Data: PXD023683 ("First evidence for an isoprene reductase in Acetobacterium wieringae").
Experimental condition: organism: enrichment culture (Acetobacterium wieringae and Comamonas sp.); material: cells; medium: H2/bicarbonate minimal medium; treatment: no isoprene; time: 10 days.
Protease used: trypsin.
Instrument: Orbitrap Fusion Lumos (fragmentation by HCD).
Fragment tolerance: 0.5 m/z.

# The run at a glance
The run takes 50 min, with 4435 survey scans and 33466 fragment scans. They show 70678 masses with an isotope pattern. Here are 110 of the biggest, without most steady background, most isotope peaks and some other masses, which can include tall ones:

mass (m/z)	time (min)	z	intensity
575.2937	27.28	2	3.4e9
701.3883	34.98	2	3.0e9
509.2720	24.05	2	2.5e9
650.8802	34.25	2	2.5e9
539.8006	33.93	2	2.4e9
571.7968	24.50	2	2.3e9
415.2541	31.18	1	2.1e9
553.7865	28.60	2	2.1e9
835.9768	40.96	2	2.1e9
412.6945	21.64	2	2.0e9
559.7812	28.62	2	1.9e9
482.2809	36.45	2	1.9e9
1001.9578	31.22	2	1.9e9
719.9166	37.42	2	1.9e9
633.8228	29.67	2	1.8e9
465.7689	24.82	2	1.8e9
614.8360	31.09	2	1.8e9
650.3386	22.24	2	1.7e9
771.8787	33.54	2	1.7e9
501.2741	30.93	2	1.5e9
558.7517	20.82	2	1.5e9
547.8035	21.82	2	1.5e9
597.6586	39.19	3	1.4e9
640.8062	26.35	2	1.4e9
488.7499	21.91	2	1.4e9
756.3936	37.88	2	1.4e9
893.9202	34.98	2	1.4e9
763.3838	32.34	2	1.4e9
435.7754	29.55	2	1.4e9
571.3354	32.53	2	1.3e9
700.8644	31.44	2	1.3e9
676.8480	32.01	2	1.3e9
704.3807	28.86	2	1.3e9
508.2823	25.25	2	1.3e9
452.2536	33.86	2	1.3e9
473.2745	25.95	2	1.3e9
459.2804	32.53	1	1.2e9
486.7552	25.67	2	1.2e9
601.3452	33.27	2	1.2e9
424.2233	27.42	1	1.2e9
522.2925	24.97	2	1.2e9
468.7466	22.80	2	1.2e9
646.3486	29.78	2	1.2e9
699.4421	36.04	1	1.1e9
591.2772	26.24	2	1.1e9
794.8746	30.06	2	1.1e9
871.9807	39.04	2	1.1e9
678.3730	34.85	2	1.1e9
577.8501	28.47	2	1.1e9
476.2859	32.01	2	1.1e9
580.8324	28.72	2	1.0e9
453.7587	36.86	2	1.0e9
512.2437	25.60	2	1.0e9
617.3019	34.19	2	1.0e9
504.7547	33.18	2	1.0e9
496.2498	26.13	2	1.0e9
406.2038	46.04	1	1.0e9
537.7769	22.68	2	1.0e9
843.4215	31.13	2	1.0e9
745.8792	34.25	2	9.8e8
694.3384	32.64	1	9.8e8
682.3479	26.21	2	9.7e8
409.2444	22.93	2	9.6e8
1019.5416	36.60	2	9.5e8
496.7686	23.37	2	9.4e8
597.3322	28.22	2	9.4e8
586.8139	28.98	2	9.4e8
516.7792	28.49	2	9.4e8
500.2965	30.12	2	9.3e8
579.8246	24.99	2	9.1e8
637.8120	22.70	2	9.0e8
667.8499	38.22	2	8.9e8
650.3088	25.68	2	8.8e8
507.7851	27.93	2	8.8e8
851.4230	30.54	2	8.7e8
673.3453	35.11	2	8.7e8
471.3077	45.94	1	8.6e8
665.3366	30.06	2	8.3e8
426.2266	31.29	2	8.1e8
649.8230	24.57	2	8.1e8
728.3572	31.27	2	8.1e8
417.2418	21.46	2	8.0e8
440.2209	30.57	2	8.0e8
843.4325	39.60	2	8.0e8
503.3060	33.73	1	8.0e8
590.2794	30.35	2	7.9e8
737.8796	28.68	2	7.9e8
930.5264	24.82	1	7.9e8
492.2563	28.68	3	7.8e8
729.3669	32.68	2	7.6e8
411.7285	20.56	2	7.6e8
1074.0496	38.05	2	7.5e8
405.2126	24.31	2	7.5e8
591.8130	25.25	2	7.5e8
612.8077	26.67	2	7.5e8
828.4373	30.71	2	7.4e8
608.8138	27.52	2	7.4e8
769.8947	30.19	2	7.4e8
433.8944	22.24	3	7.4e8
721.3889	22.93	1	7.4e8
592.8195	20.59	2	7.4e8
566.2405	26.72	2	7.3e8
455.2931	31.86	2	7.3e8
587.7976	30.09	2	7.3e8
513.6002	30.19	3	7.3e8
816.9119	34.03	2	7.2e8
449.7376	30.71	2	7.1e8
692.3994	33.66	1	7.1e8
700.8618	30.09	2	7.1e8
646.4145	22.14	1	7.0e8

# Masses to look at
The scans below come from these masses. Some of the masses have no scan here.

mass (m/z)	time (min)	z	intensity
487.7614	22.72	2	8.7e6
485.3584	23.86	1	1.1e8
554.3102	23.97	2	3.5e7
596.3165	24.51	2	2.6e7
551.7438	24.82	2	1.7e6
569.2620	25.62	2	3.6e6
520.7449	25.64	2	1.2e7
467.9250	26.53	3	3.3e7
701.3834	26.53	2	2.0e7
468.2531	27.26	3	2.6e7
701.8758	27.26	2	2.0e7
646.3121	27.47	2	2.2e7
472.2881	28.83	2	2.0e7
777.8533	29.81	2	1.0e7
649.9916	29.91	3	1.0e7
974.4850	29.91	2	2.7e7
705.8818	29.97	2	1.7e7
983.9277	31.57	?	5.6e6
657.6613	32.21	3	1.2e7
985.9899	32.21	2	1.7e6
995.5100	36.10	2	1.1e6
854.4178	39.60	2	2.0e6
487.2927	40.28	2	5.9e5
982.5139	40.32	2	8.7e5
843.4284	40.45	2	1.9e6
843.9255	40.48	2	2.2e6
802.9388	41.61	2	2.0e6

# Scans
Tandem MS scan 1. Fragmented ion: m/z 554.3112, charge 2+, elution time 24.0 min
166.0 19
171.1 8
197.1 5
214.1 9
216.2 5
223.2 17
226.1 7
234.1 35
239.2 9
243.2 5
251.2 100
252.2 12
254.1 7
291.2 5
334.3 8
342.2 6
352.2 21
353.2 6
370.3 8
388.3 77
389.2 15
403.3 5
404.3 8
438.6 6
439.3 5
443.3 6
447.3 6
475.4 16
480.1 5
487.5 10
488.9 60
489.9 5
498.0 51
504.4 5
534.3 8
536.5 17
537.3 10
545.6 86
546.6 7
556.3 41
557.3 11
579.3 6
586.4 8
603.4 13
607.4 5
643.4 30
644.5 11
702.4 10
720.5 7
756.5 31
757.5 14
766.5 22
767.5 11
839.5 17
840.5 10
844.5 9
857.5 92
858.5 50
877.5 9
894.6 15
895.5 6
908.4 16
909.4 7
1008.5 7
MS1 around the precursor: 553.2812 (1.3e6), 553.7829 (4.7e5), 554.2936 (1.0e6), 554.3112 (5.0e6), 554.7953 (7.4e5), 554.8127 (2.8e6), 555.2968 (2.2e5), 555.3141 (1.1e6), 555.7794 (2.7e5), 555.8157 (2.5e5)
Shortlist:
1. LHTLSPAPGSK (0.99)
Interpreted peaks: 234.1 y2 +SK, 291.2 y3 +G, 388.3 y4 +P, 556.3 y6 +PA, 643.4 y7 +S, 756.5 y8 +L, 857.5 y9 +T, 498.0 y10++ +H, 251.2 b2 +LH, 352.2 b3 +T, 720.5 b7, 216.2 y2-H2O, 370.3 y4-H2O, 839.5 y9-H2O, 488.9 y10-H2O++, 334.3 b3-H2O, 447.3 b4-H2O, 534.3 b5-H2O, 702.4 b7-H2O, 223.2 a2, 545.6 precursor-H2O++, 353.2 b3 isotope, 389.2 y4 isotope, 557.3 y6 isotope, 644.5 y7 isotope, 757.5 y8 isotope, 858.5 y9 isotope

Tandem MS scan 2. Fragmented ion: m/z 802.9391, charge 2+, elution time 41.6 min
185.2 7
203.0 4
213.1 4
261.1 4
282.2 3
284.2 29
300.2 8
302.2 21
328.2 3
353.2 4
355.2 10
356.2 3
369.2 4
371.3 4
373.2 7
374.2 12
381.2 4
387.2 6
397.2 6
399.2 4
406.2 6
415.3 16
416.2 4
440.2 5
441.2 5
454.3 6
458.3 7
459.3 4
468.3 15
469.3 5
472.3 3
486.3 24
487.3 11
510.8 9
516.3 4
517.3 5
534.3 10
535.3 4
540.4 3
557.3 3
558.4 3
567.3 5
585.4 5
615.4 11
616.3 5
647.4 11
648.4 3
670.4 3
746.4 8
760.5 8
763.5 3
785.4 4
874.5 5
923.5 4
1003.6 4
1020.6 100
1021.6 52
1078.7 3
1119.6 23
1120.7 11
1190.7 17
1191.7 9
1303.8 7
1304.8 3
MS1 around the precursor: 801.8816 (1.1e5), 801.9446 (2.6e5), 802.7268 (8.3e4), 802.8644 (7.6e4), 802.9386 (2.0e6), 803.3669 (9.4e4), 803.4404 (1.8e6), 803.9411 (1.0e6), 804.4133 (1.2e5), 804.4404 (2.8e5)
Shortlist:
1. DSVLAVPYLLQMQK (0.99)
Interpreted peaks: 406.2 y3 +MQK, 534.3 y4 +Q, 647.4 y5 +L, 760.5 y6 +L, 923.5 y7 +Y, 1020.6 y8 +P, 510.8 y8++, 1119.6 y9 +V, 1190.7 y10 +A, 1303.8 y11 +L, 203.0 b2 +DS, 302.2 b3 +V, 415.3 b4 +L, 486.3 b5 +A, 585.4 b6 +V, 516.3 y4-H2O, 517.3 y4-NH3, 1003.6 y8-NH3, 185.2 b2-H2O, 284.2 b3-H2O, 397.2 b4-H2O, 468.3 b5-H2O, 567.3 b6-H2O, 387.2 a4, 458.3 a5, 557.3 a6, 416.2 b4 isotope, 535.3 y4 isotope, 648.4 y5 isotope, 1021.6 y8 isotope, 1120.7 y9 isotope, 1191.7 y10 isotope, 1304.8 y11 isotope

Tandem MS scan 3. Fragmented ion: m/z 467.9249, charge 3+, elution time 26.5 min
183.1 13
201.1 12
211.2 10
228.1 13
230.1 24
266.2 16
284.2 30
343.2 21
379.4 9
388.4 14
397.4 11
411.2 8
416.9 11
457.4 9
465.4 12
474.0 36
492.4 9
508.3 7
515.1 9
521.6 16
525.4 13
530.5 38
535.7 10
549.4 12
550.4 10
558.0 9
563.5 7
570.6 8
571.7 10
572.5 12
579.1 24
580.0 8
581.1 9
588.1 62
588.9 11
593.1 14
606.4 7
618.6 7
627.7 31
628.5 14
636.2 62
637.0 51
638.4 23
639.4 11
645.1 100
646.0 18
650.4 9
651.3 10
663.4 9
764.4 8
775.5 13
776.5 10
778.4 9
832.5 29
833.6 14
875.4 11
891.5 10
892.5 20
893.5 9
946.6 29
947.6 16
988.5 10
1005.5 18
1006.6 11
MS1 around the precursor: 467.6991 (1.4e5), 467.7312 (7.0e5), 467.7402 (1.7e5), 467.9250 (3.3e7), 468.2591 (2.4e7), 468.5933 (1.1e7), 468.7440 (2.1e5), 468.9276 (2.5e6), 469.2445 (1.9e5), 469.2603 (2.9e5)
Shortlist:
1. INDLNGHLQIHK (0.99)
Interpreted peaks: 284.2 y2 +HK, 397.4 y3 +I, 525.4 y4 +Q, 638.4 y5 +L, 775.5 y6 +H, 388.4 y6++, 832.5 y7 +G, 416.9 y7++, 946.6 y8 +N, 474.0 y8++, 530.5 y9++ +L, 588.1 y10++ +D, 645.1 y11++ +N, 228.1 b2 +IN, 343.2 b3 +D, 764.4 b7, 1005.5 b9 +LQ, 266.2 y2-H2O, 508.3 y4-NH3, 211.2 b2-NH3, 639.4 y5 isotope, 833.6 y7 isotope, 947.6 y8 isotope, 1006.6 b9 isotope

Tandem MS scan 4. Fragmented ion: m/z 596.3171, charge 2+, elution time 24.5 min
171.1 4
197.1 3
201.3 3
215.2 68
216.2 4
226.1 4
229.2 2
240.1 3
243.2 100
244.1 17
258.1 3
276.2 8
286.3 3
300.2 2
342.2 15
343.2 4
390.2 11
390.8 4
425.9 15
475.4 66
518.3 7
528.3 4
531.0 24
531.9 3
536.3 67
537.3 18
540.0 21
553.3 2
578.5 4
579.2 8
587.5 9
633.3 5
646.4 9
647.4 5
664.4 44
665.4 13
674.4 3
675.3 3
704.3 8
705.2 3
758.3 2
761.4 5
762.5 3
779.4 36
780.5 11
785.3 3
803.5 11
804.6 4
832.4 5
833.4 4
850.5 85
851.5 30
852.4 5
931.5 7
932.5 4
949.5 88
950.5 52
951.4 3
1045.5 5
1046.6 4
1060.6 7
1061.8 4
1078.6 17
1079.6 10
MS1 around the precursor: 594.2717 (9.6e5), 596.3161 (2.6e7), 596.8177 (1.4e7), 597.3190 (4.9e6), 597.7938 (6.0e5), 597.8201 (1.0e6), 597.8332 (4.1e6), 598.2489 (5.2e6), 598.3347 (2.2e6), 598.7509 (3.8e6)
Shortlist:
1. LEVADKPYEK (0.99)
Interpreted peaks: 276.2 y2 +EK, 536.3 y4 +PY, 664.4 y5 +K, 779.4 y6 +D, 390.2 y6++, 850.5 y7 +A, 425.9 y7++, 949.5 y8 +V, 475.4 y8++, 1078.6 y9 +E, 540.0 y9++, 243.2 b2 +LE, 342.2 b3 +V, 528.3 b5 +AD, 1045.5 b9, 258.1 y2-H2O, 518.3 y4-H2O, 646.4 y5-H2O, 761.4 y6-H2O, 832.4 y7-H2O, 931.5 y8-H2O, 1060.6 y9-H2O, 531.0 y9-H2O++, 215.2 a2, 587.5 precursor-H2O++, 537.3 y4 isotope, 665.4 y5 isotope, 780.5 y6 isotope, 851.5 y7 isotope, 950.5 y8 isotope, 1046.6 b9 isotope, 1061.8 y9-H2O isotope, 1079.6 y9 isotope

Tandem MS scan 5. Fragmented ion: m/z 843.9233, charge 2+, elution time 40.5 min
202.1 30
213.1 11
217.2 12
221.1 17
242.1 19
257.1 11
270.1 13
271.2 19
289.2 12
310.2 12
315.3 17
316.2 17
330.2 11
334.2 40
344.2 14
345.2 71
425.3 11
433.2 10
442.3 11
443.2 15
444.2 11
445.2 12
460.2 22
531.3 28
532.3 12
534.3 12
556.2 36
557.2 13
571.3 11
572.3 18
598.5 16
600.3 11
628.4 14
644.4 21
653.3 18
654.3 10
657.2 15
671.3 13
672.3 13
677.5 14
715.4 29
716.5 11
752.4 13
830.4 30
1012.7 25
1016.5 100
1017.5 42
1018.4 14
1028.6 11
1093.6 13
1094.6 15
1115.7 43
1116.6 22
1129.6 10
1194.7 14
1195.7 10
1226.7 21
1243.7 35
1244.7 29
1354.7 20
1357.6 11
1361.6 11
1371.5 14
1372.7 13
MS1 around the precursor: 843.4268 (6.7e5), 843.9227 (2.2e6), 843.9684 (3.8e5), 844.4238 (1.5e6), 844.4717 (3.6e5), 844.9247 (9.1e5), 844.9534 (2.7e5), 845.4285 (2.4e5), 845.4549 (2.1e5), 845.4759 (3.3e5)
Shortlist:
1. SN(+0.98)IQQVWDAIADPTK (0.50)
2. SNIQQ(+0.98)VWDAIADPTK (0.30)
3. SNIQ(+0.98)QVWDAIADPTK (0.15)
The site of the modification is ambiguous.
Interpreted peaks (top candidate): 345.2 y3 +PTK, 460.2 y4 +D, 531.3 y5 +A, 644.4 y6 +I, 715.4 y7 +A, 830.4 y8 +D, 1016.5 y9 +W, 1115.7 y10 +V, 1243.7 y11 +Q, 316.2 b3 +SN(+0.98)I, 444.2 b4 +Q, 572.3 b5 +Q, 671.3 b6 +V, 442.3 y4-H2O, 443.2 y4-NH3, 1354.7 y12-NH3, 653.3 b6-H2O, 532.3 y5 isotope, 716.5 y7 isotope, 1017.5 y9 isotope, 1116.6 y10 isotope, 1244.7 y11 isotope

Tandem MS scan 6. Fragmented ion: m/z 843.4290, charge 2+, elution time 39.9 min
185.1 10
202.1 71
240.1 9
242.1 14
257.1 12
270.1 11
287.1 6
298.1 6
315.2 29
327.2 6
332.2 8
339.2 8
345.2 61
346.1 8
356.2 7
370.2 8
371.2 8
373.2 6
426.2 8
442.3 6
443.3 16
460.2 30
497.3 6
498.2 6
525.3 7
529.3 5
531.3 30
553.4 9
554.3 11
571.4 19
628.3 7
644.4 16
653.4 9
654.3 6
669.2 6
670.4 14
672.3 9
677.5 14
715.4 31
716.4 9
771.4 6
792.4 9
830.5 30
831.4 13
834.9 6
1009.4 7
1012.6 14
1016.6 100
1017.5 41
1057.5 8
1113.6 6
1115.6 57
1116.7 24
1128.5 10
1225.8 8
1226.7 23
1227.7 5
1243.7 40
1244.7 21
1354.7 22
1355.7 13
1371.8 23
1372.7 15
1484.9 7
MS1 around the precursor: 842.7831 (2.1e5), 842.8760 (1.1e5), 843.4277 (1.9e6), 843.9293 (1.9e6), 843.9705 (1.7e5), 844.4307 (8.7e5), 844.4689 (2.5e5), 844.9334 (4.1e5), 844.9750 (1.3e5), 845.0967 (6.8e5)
Shortlist:
1. SNIQQVWDAIADPTK (0.99)
Interpreted peaks: 345.2 y3 +PTK, 460.2 y4 +D, 531.3 y5 +A, 644.4 y6 +I, 715.4 y7 +A, 830.5 y8 +D, 1016.6 y9 +W, 1115.6 y10 +V, 1243.7 y11 +Q, 1371.8 y12 +Q, 1484.9 y13 +I, 202.1 b2 +SN, 315.2 b3 +I, 443.3 b4 +Q, 571.4 b5 +Q, 670.4 b6 +V, 1226.7 b11, 327.2 y3-H2O, 442.3 y4-H2O, 1354.7 y12-NH3, 677.5 y12-H2O++, 185.1 b2-NH3, 298.1 b3-NH3, 426.2 b4-NH3, 553.4 b5-H2O, 554.3 b5-NH3, 653.4 b6-NH3, 287.1 a3, 716.4 y7 isotope, 831.4 y8 isotope, 1017.5 y9 isotope, 1116.7 y10 isotope, 1227.7 b11 isotope, 1244.7 y11 isotope, 1355.7 y12-NH3 isotope, 1372.7 y12 isotope

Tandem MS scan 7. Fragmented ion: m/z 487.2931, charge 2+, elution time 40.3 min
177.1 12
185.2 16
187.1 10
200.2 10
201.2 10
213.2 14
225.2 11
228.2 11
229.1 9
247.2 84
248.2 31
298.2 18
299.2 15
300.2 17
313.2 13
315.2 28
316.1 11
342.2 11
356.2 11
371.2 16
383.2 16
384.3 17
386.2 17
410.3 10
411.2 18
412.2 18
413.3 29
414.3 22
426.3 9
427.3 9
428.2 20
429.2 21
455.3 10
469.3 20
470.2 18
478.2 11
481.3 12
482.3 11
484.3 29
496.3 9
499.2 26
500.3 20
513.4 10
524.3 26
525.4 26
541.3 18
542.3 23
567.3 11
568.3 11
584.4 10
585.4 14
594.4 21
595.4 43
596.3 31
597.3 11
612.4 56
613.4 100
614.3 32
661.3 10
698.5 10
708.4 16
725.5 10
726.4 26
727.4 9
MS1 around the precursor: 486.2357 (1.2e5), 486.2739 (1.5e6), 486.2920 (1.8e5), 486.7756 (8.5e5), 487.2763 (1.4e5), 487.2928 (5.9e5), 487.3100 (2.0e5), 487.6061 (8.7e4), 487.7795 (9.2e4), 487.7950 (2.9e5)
Shortlist: unassigned

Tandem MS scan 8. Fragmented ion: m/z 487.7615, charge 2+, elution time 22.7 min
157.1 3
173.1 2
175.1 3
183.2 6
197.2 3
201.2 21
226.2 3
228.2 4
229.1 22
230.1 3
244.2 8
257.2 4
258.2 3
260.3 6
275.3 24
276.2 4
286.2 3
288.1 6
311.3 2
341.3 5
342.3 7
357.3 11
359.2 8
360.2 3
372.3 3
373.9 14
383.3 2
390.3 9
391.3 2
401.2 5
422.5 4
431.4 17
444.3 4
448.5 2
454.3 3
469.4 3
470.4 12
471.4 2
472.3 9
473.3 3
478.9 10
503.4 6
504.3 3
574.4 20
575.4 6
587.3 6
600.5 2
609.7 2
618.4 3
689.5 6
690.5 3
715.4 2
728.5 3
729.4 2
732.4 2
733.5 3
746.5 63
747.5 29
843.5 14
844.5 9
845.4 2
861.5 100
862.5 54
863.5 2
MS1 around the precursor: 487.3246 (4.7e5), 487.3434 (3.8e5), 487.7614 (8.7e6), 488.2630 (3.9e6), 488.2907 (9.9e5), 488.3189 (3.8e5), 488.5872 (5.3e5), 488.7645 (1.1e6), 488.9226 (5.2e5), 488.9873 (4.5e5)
Shortlist:
1. IDGDALDKK (0.99)
Interpreted peaks: 275.3 y2 +KK, 390.3 y3 +D, 503.4 y4 +L, 574.4 y5 +A, 689.5 y6 +D, 746.5 y7 +G, 373.9 y7++, 861.5 y8 +D, 431.4 y8++, 229.1 b2 +ID, 286.2 b3 +G, 401.2 b4 +D, 472.3 b5 +A, 257.2 y2-H2O, 372.3 y3-H2O, 728.5 y7-H2O, 843.5 y8-H2O, 383.3 b4-H2O, 454.3 b5-H2O, 201.2 a2, 478.9 precursor-H2O++, 391.3 y3 isotope, 473.3 b5 isotope, 504.3 y4 isotope, 575.4 y5 isotope, 690.5 y6 isotope, 747.5 y7 isotope, 862.5 y8 isotope

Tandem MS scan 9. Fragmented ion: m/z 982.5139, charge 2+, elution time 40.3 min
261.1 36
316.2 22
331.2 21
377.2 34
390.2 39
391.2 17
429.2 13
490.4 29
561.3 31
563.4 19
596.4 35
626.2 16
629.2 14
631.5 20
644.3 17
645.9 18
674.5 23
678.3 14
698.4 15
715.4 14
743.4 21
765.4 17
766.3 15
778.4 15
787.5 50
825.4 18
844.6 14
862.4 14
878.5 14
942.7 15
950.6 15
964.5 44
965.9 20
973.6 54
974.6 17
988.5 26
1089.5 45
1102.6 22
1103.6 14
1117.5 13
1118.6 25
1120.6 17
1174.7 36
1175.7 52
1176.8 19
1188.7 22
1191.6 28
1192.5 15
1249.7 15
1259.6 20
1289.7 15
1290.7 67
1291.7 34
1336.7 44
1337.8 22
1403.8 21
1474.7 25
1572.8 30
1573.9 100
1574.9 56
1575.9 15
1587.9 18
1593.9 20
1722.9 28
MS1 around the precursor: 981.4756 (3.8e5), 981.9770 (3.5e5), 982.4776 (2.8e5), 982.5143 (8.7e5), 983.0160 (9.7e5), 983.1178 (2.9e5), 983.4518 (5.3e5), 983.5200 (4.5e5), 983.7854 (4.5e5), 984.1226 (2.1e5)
Shortlist:
1. KLEEQSFEEAVLALTEK (0.99)
Interpreted peaks: 377.2 y3 +TEK, 490.4 y4 +L, 561.3 y5 +A, 674.5 y6 +L, 844.6 y8 +AV, 1102.6 y10 +EE, 1249.7 y11 +F, 1336.7 y12 +S, 1593.9 y14 +EQ, 1722.9 y15 +E, 715.4 b6, 862.4 b7 +F, 1120.6 b9 +EE, 1191.6 b10 +A, 596.4 b10++, 1290.7 b11 +V, 645.9 b11++, 1403.8 b12 +L, 1474.7 b13 +A, 1587.9 b14 +L, 698.4 b6-NH3, 1103.6 y10 isotope, 1192.5 b10 isotope, 1291.7 b11 isotope, 1337.8 y12 isotope

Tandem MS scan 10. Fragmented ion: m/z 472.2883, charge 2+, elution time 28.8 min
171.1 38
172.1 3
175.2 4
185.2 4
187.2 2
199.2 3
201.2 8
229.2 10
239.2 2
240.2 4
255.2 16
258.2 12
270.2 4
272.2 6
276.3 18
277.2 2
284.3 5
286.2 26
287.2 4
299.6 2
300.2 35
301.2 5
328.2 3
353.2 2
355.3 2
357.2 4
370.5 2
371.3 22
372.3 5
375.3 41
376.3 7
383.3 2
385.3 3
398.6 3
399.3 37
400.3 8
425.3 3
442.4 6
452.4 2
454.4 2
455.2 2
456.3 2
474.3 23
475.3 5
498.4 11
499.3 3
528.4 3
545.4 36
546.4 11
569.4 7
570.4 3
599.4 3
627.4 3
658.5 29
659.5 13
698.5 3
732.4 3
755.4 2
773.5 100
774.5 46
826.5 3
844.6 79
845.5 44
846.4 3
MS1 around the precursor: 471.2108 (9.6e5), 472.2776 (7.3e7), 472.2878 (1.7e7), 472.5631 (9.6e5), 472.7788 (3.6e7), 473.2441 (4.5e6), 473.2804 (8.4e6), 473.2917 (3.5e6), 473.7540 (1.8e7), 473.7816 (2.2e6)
Shortlist:
1. VADLLRTR (0.75)
2. something unlisted (0.25)
Interpreted peaks: 175.2 y1 +R, 276.3 y2 +T, 545.4 y4 +LR, 658.5 y5 +L, 773.5 y6 +D, 844.6 y7 +A, 171.1 b2 +VA, 286.2 b3 +D, 399.3 b4 +L, 528.4 y4-NH3, 755.4 y6-H2O, 826.5 y7-H2O, 371.3 a4, 258.2 a3 or y2-H2O, 400.3 b4 isotope, 546.4 y4 isotope, 659.5 y5 isotope, 774.5 y6 isotope, 845.5 y7 isotope

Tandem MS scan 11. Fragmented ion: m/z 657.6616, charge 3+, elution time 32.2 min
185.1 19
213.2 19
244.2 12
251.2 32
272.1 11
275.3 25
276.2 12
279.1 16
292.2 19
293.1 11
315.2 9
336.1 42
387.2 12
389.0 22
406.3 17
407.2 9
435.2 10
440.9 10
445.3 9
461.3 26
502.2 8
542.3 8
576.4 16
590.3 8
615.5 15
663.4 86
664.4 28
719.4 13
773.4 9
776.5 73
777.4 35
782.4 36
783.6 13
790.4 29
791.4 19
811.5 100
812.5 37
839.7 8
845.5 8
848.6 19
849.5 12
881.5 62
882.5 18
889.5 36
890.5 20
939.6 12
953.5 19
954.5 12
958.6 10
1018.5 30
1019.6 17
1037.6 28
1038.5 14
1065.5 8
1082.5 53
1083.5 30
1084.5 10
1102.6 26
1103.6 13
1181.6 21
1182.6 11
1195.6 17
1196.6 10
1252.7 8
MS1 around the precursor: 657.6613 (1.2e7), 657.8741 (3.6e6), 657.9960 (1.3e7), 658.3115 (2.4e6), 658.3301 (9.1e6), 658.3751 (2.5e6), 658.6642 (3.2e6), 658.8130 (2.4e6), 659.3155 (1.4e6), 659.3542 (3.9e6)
Shortlist:
1. FKEANEAYEILSDADKK (0.99)
Interpreted peaks: 275.3 y2 +KK, 461.3 y4 +AD, 576.4 y5 +D, 663.4 y6 +S, 776.5 y7 +L, 889.5 y8 +I, 445.3 y8++, 1018.5 y9 +E, 1181.6 y10 +Y, 1252.7 y11 +A, 848.6 y15++, 590.3 b5, 719.4 b6 +E, 790.4 b7 +A, 953.5 b8 +Y, 1082.5 b9 +E, 1195.6 b10 +I, 387.2 b3-H2O, 773.4 b7-NH3, 782.4 b14-H2O++, 664.4 y6 isotope, 777.4 y7 isotope, 890.5 y8 isotope, 954.5 b8 isotope, 1019.6 y9 isotope, 1083.5 b9 isotope, 1182.6 y10 isotope, 1196.6 b10 isotope

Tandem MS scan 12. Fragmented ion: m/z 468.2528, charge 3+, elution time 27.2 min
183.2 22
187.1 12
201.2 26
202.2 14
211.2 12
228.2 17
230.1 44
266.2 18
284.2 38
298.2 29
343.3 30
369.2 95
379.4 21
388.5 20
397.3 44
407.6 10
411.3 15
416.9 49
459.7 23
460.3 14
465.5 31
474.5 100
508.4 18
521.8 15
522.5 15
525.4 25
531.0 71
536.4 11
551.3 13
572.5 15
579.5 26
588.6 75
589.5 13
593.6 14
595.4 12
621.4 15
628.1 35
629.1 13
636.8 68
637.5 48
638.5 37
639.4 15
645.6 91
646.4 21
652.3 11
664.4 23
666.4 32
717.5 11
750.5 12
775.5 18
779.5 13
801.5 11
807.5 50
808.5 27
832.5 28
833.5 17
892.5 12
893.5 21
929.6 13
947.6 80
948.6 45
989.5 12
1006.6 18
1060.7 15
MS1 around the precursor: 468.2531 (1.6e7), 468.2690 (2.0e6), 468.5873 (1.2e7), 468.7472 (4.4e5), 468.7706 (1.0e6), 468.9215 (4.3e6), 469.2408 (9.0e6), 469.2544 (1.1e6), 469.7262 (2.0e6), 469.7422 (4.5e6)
Against scan 3, this peptide measures about 0.98 Da heavier. The peaks in common include scan 3's y4, y5, y6, y6++, y7, y7++, y9++ and y10++.
Shortlist:
1. INDLN(+0.98)GHLQIHK (0.98)
Interpreted peaks: 284.2 y2 +HK, 397.3 y3 +I, 525.4 y4 +Q, 638.5 y5 +L, 775.5 y6 +H, 388.5 y6++, 832.5 y7 +G, 416.9 y7++, 947.6 y8 +N(+0.98), 474.5 y8++, 1060.7 y9 +L, 531.0 y9++, 588.6 y10++ +D, 645.6 y11++ +N, 228.2 b2 +IN, 343.3 b3 +D, 1006.6 b9, 266.2 y2-H2O, 508.4 y4-NH3, 621.4 y5-NH3, 579.5 y10-H2O++, 551.3 b10-H2O++, 639.4 y5 isotope, 833.5 y7 isotope, 948.6 y8 isotope

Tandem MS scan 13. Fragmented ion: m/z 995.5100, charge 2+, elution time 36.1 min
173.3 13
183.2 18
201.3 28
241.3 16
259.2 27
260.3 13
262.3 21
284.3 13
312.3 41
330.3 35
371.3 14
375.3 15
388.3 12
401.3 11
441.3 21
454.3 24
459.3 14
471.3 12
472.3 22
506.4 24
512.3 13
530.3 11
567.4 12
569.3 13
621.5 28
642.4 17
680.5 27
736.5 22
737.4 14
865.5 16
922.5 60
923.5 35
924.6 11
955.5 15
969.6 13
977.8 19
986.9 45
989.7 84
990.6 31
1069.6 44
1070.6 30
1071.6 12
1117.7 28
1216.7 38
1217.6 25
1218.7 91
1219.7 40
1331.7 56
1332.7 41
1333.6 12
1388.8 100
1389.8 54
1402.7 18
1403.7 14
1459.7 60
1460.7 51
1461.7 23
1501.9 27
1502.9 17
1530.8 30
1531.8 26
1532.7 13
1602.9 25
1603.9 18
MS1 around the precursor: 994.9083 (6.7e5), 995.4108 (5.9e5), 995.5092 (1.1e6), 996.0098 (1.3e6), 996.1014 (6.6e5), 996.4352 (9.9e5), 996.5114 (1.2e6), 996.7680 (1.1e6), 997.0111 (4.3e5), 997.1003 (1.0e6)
Shortlist:
1. QMQTLGITQPLVSGEMTR (0.99)
Interpreted peaks: 680.5 y6, 989.7 y9 +PLV, 1117.7 y10 +Q, 1218.7 y11 +T, 1331.7 y12 +I, 1388.8 y13 +G, 1501.9 y14 +L, 1602.9 y15 +T, 260.3 b2 +QM, 388.3 b3 +Q, 259.2 y2-NH3, 371.3 b3-NH3, 471.3 b4-H2O, 472.3 b4-NH3, 642.4 b6-NH3, 986.9 precursor-H2O++, 990.6 y9 isotope, 1219.7 y11 isotope, 1332.7 y12 isotope, 1389.8 y13 isotope, 1502.9 y14 isotope, 1603.9 y15 isotope

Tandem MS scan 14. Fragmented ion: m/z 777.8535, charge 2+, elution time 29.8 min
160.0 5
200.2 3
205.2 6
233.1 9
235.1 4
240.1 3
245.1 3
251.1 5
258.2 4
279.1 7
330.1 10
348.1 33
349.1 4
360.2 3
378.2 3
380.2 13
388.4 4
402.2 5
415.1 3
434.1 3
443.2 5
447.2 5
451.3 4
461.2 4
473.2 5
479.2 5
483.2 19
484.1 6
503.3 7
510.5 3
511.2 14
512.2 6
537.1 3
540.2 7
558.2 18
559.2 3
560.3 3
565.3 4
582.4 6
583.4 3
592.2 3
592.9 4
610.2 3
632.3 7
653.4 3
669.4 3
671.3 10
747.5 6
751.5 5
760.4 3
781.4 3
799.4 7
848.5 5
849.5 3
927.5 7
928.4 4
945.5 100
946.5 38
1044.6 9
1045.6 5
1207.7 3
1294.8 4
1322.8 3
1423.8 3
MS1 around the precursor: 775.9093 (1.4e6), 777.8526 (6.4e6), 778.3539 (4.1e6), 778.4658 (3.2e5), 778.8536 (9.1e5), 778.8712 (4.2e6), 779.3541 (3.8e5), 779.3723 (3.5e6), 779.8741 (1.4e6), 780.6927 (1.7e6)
Shortlist:
1. MTDYVPTDEDLQK (0.99)
Interpreted peaks: 388.4 y3 +LQK, 503.3 y4 +D, 632.3 y5 +E, 848.5 y7 +TD, 945.5 y8 +P, 1044.6 y9 +V, 1207.7 y10 +Y, 1322.8 y11 +D, 1423.8 y12 +T, 233.1 b2 +MT, 348.1 b3 +D, 511.2 b4 +Y, 610.2 b5 +V, 258.2 y2-NH3, 927.5 y8-H2O, 330.1 b3-H2O, 205.2 a2, 483.2 a4, 582.4 a5, 512.2 b4 isotope, 849.5 y7 isotope, 946.5 y8 isotope, 1045.6 y9 isotope

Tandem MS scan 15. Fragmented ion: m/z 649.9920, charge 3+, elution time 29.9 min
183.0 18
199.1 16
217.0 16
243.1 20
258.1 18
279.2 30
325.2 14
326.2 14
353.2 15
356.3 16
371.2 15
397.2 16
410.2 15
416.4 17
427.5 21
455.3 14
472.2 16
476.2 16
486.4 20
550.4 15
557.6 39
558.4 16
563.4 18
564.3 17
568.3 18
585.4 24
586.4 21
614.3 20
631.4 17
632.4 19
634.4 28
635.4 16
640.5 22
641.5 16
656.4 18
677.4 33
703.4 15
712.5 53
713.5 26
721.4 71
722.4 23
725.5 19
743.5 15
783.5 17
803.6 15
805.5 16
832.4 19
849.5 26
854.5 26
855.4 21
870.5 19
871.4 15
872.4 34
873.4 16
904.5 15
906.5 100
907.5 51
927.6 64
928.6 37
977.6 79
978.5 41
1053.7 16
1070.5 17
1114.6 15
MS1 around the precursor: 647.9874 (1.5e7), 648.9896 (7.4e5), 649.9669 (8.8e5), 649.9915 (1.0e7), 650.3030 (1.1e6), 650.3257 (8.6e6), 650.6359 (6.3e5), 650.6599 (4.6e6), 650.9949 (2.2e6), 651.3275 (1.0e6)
Shortlist:
1. NQTAGIASEVAGQSASESIK (0.99)
Interpreted peaks: 476.2 y4, 563.4 y5 +S, 634.4 y6 +A, 721.4 y7 +S, 849.5 y8 +Q, 906.5 y9 +G, 977.6 y10 +A, 243.1 b2 +NQ, 472.2 b5 +TAG, 585.4 b6 +I, 656.4 b7 +A, 743.5 b8 +S, 872.4 b9 +E, 486.4 b10++ +V, 550.4 b12++ +AG, 614.3 b13++ +Q, 703.4 y7-H2O, 832.4 y8-NH3, 397.2 b4-H2O, 455.3 b5-NH3, 568.3 b6-NH3, 854.5 b9-H2O, 722.4 y7 isotope, 873.4 b9 isotope, 907.5 y9 isotope, 978.5 y10 isotope

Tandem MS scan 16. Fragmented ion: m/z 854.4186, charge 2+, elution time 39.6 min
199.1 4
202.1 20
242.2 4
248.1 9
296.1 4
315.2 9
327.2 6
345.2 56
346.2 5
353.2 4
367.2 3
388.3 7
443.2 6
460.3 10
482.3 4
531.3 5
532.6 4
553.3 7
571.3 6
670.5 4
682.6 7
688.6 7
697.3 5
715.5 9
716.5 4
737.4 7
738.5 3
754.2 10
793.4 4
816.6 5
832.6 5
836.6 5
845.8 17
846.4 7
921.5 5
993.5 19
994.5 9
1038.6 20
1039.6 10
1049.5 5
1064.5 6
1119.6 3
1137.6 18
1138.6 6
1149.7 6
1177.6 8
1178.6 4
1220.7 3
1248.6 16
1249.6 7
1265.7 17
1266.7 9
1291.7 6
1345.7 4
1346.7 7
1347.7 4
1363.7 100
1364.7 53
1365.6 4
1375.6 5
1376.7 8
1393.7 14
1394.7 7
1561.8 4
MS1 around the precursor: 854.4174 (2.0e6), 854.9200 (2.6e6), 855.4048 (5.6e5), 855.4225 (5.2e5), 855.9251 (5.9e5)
Against scan 6, the neutral mass is about 21.98 Da heavier. Recurring here: that scan's b2, b3, b5, b6, y3, y4, y5 and y7. Shifted by that mass: scan 6's b11 to 1248.6, y9 to 1038.6, y10 to 1137.6, y11 to 1265.7, y12 to 1393.7.
Shortlist:
1. SNIQQVWDAIADPTK + a sodium ion in place of a proton (+21.982 Da) (site open) (0.90)
Interpreted peaks: 248.1 y2 +TK, 345.2 y3 +P, 460.3 y4 +D, 531.3 y5 +A, 715.5 y7 +AI, 1038.6 y9 +WD(+21.98), 1137.6 y10 +V, 1265.7 y11 +Q, 1393.7 y12 +Q, 754.2 y13++ +I, 202.1 b2 +SN, 315.2 b3 +I, 571.3 b5 +QQ, 670.5 b6 +V, 993.5 b8 +WD(+21.98), 1064.5 b9 +A, 1177.6 b10 +I, 1248.6 b11 +A, 1363.7 b12 +D, 1561.8 b14 +PT, 327.2 y3-H2O, 1119.6 y10-H2O, 1375.6 y12-H2O, 1376.7 y12-NH3, 553.3 b5-H2O, 1345.7 b12-H2O, 1346.7 b12-NH3, 1149.7 a10, 1220.7 a11, 845.8 precursor-H2O++, 716.5 y7 isotope, 994.5 b8 isotope, 1039.6 y9 isotope, 1138.6 y10 isotope, 1178.6 b10 isotope, 1249.6 b11 isotope, 1266.7 y11 isotope, 1347.7 b12-NH3 isotope, 1364.7 b12 isotope, 1394.7 y12 isotope

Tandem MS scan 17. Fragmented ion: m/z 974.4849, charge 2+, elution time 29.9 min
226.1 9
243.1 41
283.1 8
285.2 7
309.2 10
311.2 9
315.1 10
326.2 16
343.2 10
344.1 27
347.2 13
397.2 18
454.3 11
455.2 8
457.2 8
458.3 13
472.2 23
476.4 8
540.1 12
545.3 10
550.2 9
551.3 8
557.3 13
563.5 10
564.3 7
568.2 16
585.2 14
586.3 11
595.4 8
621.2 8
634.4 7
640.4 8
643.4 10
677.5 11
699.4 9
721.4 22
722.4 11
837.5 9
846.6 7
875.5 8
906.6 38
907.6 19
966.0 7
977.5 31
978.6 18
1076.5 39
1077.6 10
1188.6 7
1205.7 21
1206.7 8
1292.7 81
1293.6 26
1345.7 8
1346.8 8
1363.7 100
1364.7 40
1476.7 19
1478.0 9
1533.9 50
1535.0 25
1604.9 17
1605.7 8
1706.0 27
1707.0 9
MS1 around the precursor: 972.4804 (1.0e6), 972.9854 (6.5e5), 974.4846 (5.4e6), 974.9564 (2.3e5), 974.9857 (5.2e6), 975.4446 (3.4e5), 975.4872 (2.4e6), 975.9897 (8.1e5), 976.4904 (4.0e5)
The same neutral mass as scan 15, in a different charge state and at about the same time. Recurring here: scan 15's b5, b6, y4, y5, y6, y7, y9 and y10.
Shortlist:
1. NQTAGIASEVAGQSASESIK (0.99)
Interpreted peaks: 347.2 y3 +SIK, 476.4 y4 +E, 563.5 y5 +S, 634.4 y6 +A, 721.4 y7 +S, 906.6 y9 +GQ, 977.5 y10 +A, 1076.5 y11 +V, 1205.7 y12 +E, 1292.7 y13 +S, 1363.7 y14 +A, 1476.7 y15 +I, 1533.9 y16 +G, 1604.9 y17 +A, 1706.0 y18 +T, 243.1 b2 +NQ, 344.1 b3 +T, 472.2 b5 +AG, 585.2 b6 +I, 458.3 y4-H2O, 545.3 y5-H2O, 1188.6 y12-NH3, 1345.7 y14-H2O, 226.1 b2-NH3, 326.2 b3-H2O, 397.2 b4-H2O, 454.3 b5-H2O, 568.2 b6-NH3, 557.3 a6, 722.4 y7 isotope, 907.6 y9 isotope, 978.6 y10 isotope, 1077.6 y11 isotope, 1206.7 y12 isotope, 1293.6 y13 isotope, 1346.8 y14-H2O isotope, 1364.7 y14 isotope, 1535.0 y16 isotope, 1707.0 y18 isotope

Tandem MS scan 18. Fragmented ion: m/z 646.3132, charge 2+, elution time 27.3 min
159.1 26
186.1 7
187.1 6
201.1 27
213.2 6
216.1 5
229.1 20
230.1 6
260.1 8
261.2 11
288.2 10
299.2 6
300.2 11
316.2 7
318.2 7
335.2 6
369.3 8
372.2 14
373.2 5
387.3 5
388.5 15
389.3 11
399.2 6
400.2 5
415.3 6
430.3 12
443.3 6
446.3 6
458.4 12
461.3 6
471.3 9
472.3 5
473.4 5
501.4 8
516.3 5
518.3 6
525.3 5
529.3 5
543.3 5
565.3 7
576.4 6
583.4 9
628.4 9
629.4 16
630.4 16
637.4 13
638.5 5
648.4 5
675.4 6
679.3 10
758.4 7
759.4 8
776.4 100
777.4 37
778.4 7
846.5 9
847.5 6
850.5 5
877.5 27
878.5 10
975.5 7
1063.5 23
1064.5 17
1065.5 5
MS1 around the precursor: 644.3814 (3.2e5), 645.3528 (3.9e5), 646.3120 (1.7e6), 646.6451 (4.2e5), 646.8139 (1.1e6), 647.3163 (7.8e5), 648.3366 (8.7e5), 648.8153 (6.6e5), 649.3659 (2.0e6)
Shortlist:
1. VEWTPNTETSK (0.99)
Interpreted peaks: 335.2 y3 +TSK, 565.3 y5 +TE, 679.3 y6 +N, 776.4 y7 +P, 877.5 y8 +T, 1063.5 y9 +W, 229.1 b2 +VE, 415.3 b3 +W, 516.3 b4 +T, 216.1 y2-H2O, 318.2 y3-NH3, 446.3 y4-H2O, 758.4 y7-H2O, 759.4 y7-NH3, 430.3 y8-H2O++, 201.1 a2, 387.3 a3, 637.4 precursor-H2O++, 159.1 Imm-W, 777.4 y7 isotope, 878.5 y8 isotope, 1064.5 y9 isotope

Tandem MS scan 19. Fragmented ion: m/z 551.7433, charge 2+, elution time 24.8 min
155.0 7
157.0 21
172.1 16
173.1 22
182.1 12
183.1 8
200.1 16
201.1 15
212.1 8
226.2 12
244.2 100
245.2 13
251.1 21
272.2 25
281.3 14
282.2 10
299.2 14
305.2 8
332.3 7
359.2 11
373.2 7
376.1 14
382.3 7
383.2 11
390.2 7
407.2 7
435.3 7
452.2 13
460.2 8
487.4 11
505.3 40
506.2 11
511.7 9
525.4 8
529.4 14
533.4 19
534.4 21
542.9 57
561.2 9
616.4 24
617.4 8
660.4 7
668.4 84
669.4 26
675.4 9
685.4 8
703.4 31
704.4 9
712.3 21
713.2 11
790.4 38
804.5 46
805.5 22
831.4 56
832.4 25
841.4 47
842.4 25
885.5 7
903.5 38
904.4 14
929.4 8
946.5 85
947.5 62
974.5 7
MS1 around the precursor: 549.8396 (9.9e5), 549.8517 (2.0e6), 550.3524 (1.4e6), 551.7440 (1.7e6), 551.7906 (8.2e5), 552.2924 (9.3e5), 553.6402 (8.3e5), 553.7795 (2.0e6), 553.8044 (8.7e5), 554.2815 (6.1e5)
Shortlist:
1. GVDYYENSR (0.99)
Interpreted peaks: 376.1 y3 +NSR, 505.3 y4 +E, 668.4 y5 +Y, 831.4 y6 +Y, 946.5 y7 +D, 157.0 b2 +GV, 272.2 b3 +D, 435.3 b4 +Y, 841.4 b7 +YEN, 359.2 y3-NH3, 929.4 y7-NH3, 244.2 a3, 542.9 precursor-H2O++, 506.2 y4 isotope, 669.4 y5 isotope, 832.4 y6 isotope, 842.4 b7 isotope, 947.5 y7 isotope

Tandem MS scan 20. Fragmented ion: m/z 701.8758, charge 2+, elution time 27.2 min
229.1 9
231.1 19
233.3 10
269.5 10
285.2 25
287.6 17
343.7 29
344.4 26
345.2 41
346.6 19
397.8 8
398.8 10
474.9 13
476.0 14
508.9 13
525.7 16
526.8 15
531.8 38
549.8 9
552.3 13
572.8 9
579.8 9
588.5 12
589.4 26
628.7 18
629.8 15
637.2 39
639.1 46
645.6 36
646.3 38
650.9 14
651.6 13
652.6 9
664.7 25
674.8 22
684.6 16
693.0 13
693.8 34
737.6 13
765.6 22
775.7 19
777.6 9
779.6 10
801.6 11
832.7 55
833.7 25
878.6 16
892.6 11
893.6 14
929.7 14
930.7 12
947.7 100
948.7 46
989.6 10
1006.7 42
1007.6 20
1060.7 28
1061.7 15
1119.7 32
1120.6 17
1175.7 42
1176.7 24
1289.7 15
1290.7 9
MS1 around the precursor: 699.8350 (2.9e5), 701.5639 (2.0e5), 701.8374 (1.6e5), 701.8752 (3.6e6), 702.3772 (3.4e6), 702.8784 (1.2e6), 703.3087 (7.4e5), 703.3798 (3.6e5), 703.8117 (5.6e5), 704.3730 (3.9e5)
Same neutral mass as scan 12, at another charge and at about the same time. Shared peaks include that scan's b9, y4, y6, y7, y8, y9, y10++ and y11++.
Shortlist:
1. INDLN(+0.98)GHLQIHK (0.95)
Interpreted peaks: 525.7 y4, 775.7 y6 +HL, 832.7 y7 +G, 947.7 y8 +N(+0.98), 1060.7 y9 +L, 1175.7 y10 +D, 588.5 y10++, 1289.7 y11 +N, 645.6 y11++, 765.6 b7, 878.6 b8 +L, 1006.7 b9 +Q, 1119.7 b10 +I, 989.6 b9-NH3, 693.0 precursor-H2O++, 833.7 y7 isotope, 948.7 y8 isotope, 1007.6 b9 isotope, 1061.7 y9 isotope, 1120.6 b10 isotope, 1176.7 y10 isotope, 1290.7 y11 isotope

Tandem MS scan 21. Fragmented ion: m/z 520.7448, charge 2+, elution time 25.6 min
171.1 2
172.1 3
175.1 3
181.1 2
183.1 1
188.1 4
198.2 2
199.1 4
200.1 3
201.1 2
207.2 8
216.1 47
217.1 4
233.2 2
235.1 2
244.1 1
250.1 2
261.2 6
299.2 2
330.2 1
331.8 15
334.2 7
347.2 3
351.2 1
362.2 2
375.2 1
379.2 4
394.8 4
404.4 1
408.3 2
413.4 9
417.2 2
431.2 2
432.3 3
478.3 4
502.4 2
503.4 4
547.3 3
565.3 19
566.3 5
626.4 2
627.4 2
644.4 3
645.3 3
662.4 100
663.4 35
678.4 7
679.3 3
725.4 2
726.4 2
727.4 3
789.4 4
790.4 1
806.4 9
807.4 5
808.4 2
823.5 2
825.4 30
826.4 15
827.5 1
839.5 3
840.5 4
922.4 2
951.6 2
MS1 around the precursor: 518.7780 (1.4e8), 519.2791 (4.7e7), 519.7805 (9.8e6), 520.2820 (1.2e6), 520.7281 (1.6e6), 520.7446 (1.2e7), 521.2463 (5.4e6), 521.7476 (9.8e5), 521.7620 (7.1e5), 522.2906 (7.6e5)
Shortlist:
1. TNYPSMTAR (0.99)
Interpreted peaks: 175.1 y1 +R, 347.2 y3 +TA, 478.3 y4 +M, 565.3 y5 +S, 662.4 y6 +P, 331.8 y6++, 825.4 y7 +Y, 413.4 y7++, 216.1 b2 +TN, 379.2 b3 +Y, 547.3 y5-H2O, 644.4 y6-H2O, 199.1 b2-NH3, 188.1 a2, 566.3 y5 isotope, 663.4 y6 isotope, 826.4 y7 isotope

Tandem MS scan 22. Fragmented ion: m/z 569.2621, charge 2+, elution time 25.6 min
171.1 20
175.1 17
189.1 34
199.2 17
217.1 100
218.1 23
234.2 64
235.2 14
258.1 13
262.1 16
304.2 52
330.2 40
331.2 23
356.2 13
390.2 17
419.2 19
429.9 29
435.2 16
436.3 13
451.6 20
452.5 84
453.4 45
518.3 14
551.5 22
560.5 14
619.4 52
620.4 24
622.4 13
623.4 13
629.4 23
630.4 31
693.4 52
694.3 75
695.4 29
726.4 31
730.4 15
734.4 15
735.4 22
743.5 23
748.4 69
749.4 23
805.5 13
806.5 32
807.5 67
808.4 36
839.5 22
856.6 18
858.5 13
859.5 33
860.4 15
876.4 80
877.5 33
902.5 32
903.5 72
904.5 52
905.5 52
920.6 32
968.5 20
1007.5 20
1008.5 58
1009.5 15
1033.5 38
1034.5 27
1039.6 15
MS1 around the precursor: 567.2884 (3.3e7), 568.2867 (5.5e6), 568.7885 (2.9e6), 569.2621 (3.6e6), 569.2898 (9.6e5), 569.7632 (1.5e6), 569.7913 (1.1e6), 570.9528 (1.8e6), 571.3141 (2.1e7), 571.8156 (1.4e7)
Shortlist:
1. NFQETVDER (0.99)
Interpreted peaks: 175.1 y1 +R, 304.2 y2 +E, 419.2 y3 +D, 518.3 y4 +V, 619.4 y5 +T, 748.4 y6 +E, 876.4 y7 +Q, 262.1 b2 +NF, 390.2 b3 +Q, 730.4 y6-H2O, 858.5 y7-H2O, 234.2 a2, 560.5 precursor-H2O++, 749.4 y6 isotope, 877.5 y7 isotope

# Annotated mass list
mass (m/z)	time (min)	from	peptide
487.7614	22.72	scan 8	IDGDALDKK
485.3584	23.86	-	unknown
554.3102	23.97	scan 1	LHTLSPAPGSK
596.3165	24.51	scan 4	LEVADKPYEK
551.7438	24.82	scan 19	GVDYYENSR
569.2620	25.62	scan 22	NFQETVDER
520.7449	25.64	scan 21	TNYPSMTAR
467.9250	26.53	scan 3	INDLNGHLQIHK
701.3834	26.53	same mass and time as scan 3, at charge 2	INDLNGHLQIHK
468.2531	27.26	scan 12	INDLN(+0.98)GHLQIHK
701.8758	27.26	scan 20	INDLN(+0.98)GHLQIHK
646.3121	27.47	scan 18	VEWTPNTETSK
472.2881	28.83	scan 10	VADLLRTR (uncertain)
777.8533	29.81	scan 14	MTDYVPTDEDLQK
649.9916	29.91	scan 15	NQTAGIASEVAGQSASESIK
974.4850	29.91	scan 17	NQTAGIASEVAGQSASESIK
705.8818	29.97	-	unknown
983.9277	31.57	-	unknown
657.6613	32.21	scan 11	FKEANEAYEILSDADKK
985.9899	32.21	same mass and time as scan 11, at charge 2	FKEANEAYEILSDADKK
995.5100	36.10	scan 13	QMQTLGITQPLVSGEMTR
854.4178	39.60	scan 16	SNIQQVWDAIADPTK and a sodium ion in place of a proton (+21.982 Da), position not fixed by the fragments
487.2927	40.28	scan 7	unknown
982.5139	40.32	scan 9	KLEEQSFEEAVLALTEK
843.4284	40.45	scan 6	SNIQQVWDAIADPTK
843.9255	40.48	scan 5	SN(+0.98)IQQVWDAIADPTK (site uncertain)
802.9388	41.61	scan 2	DSVLAVPYLLQMQK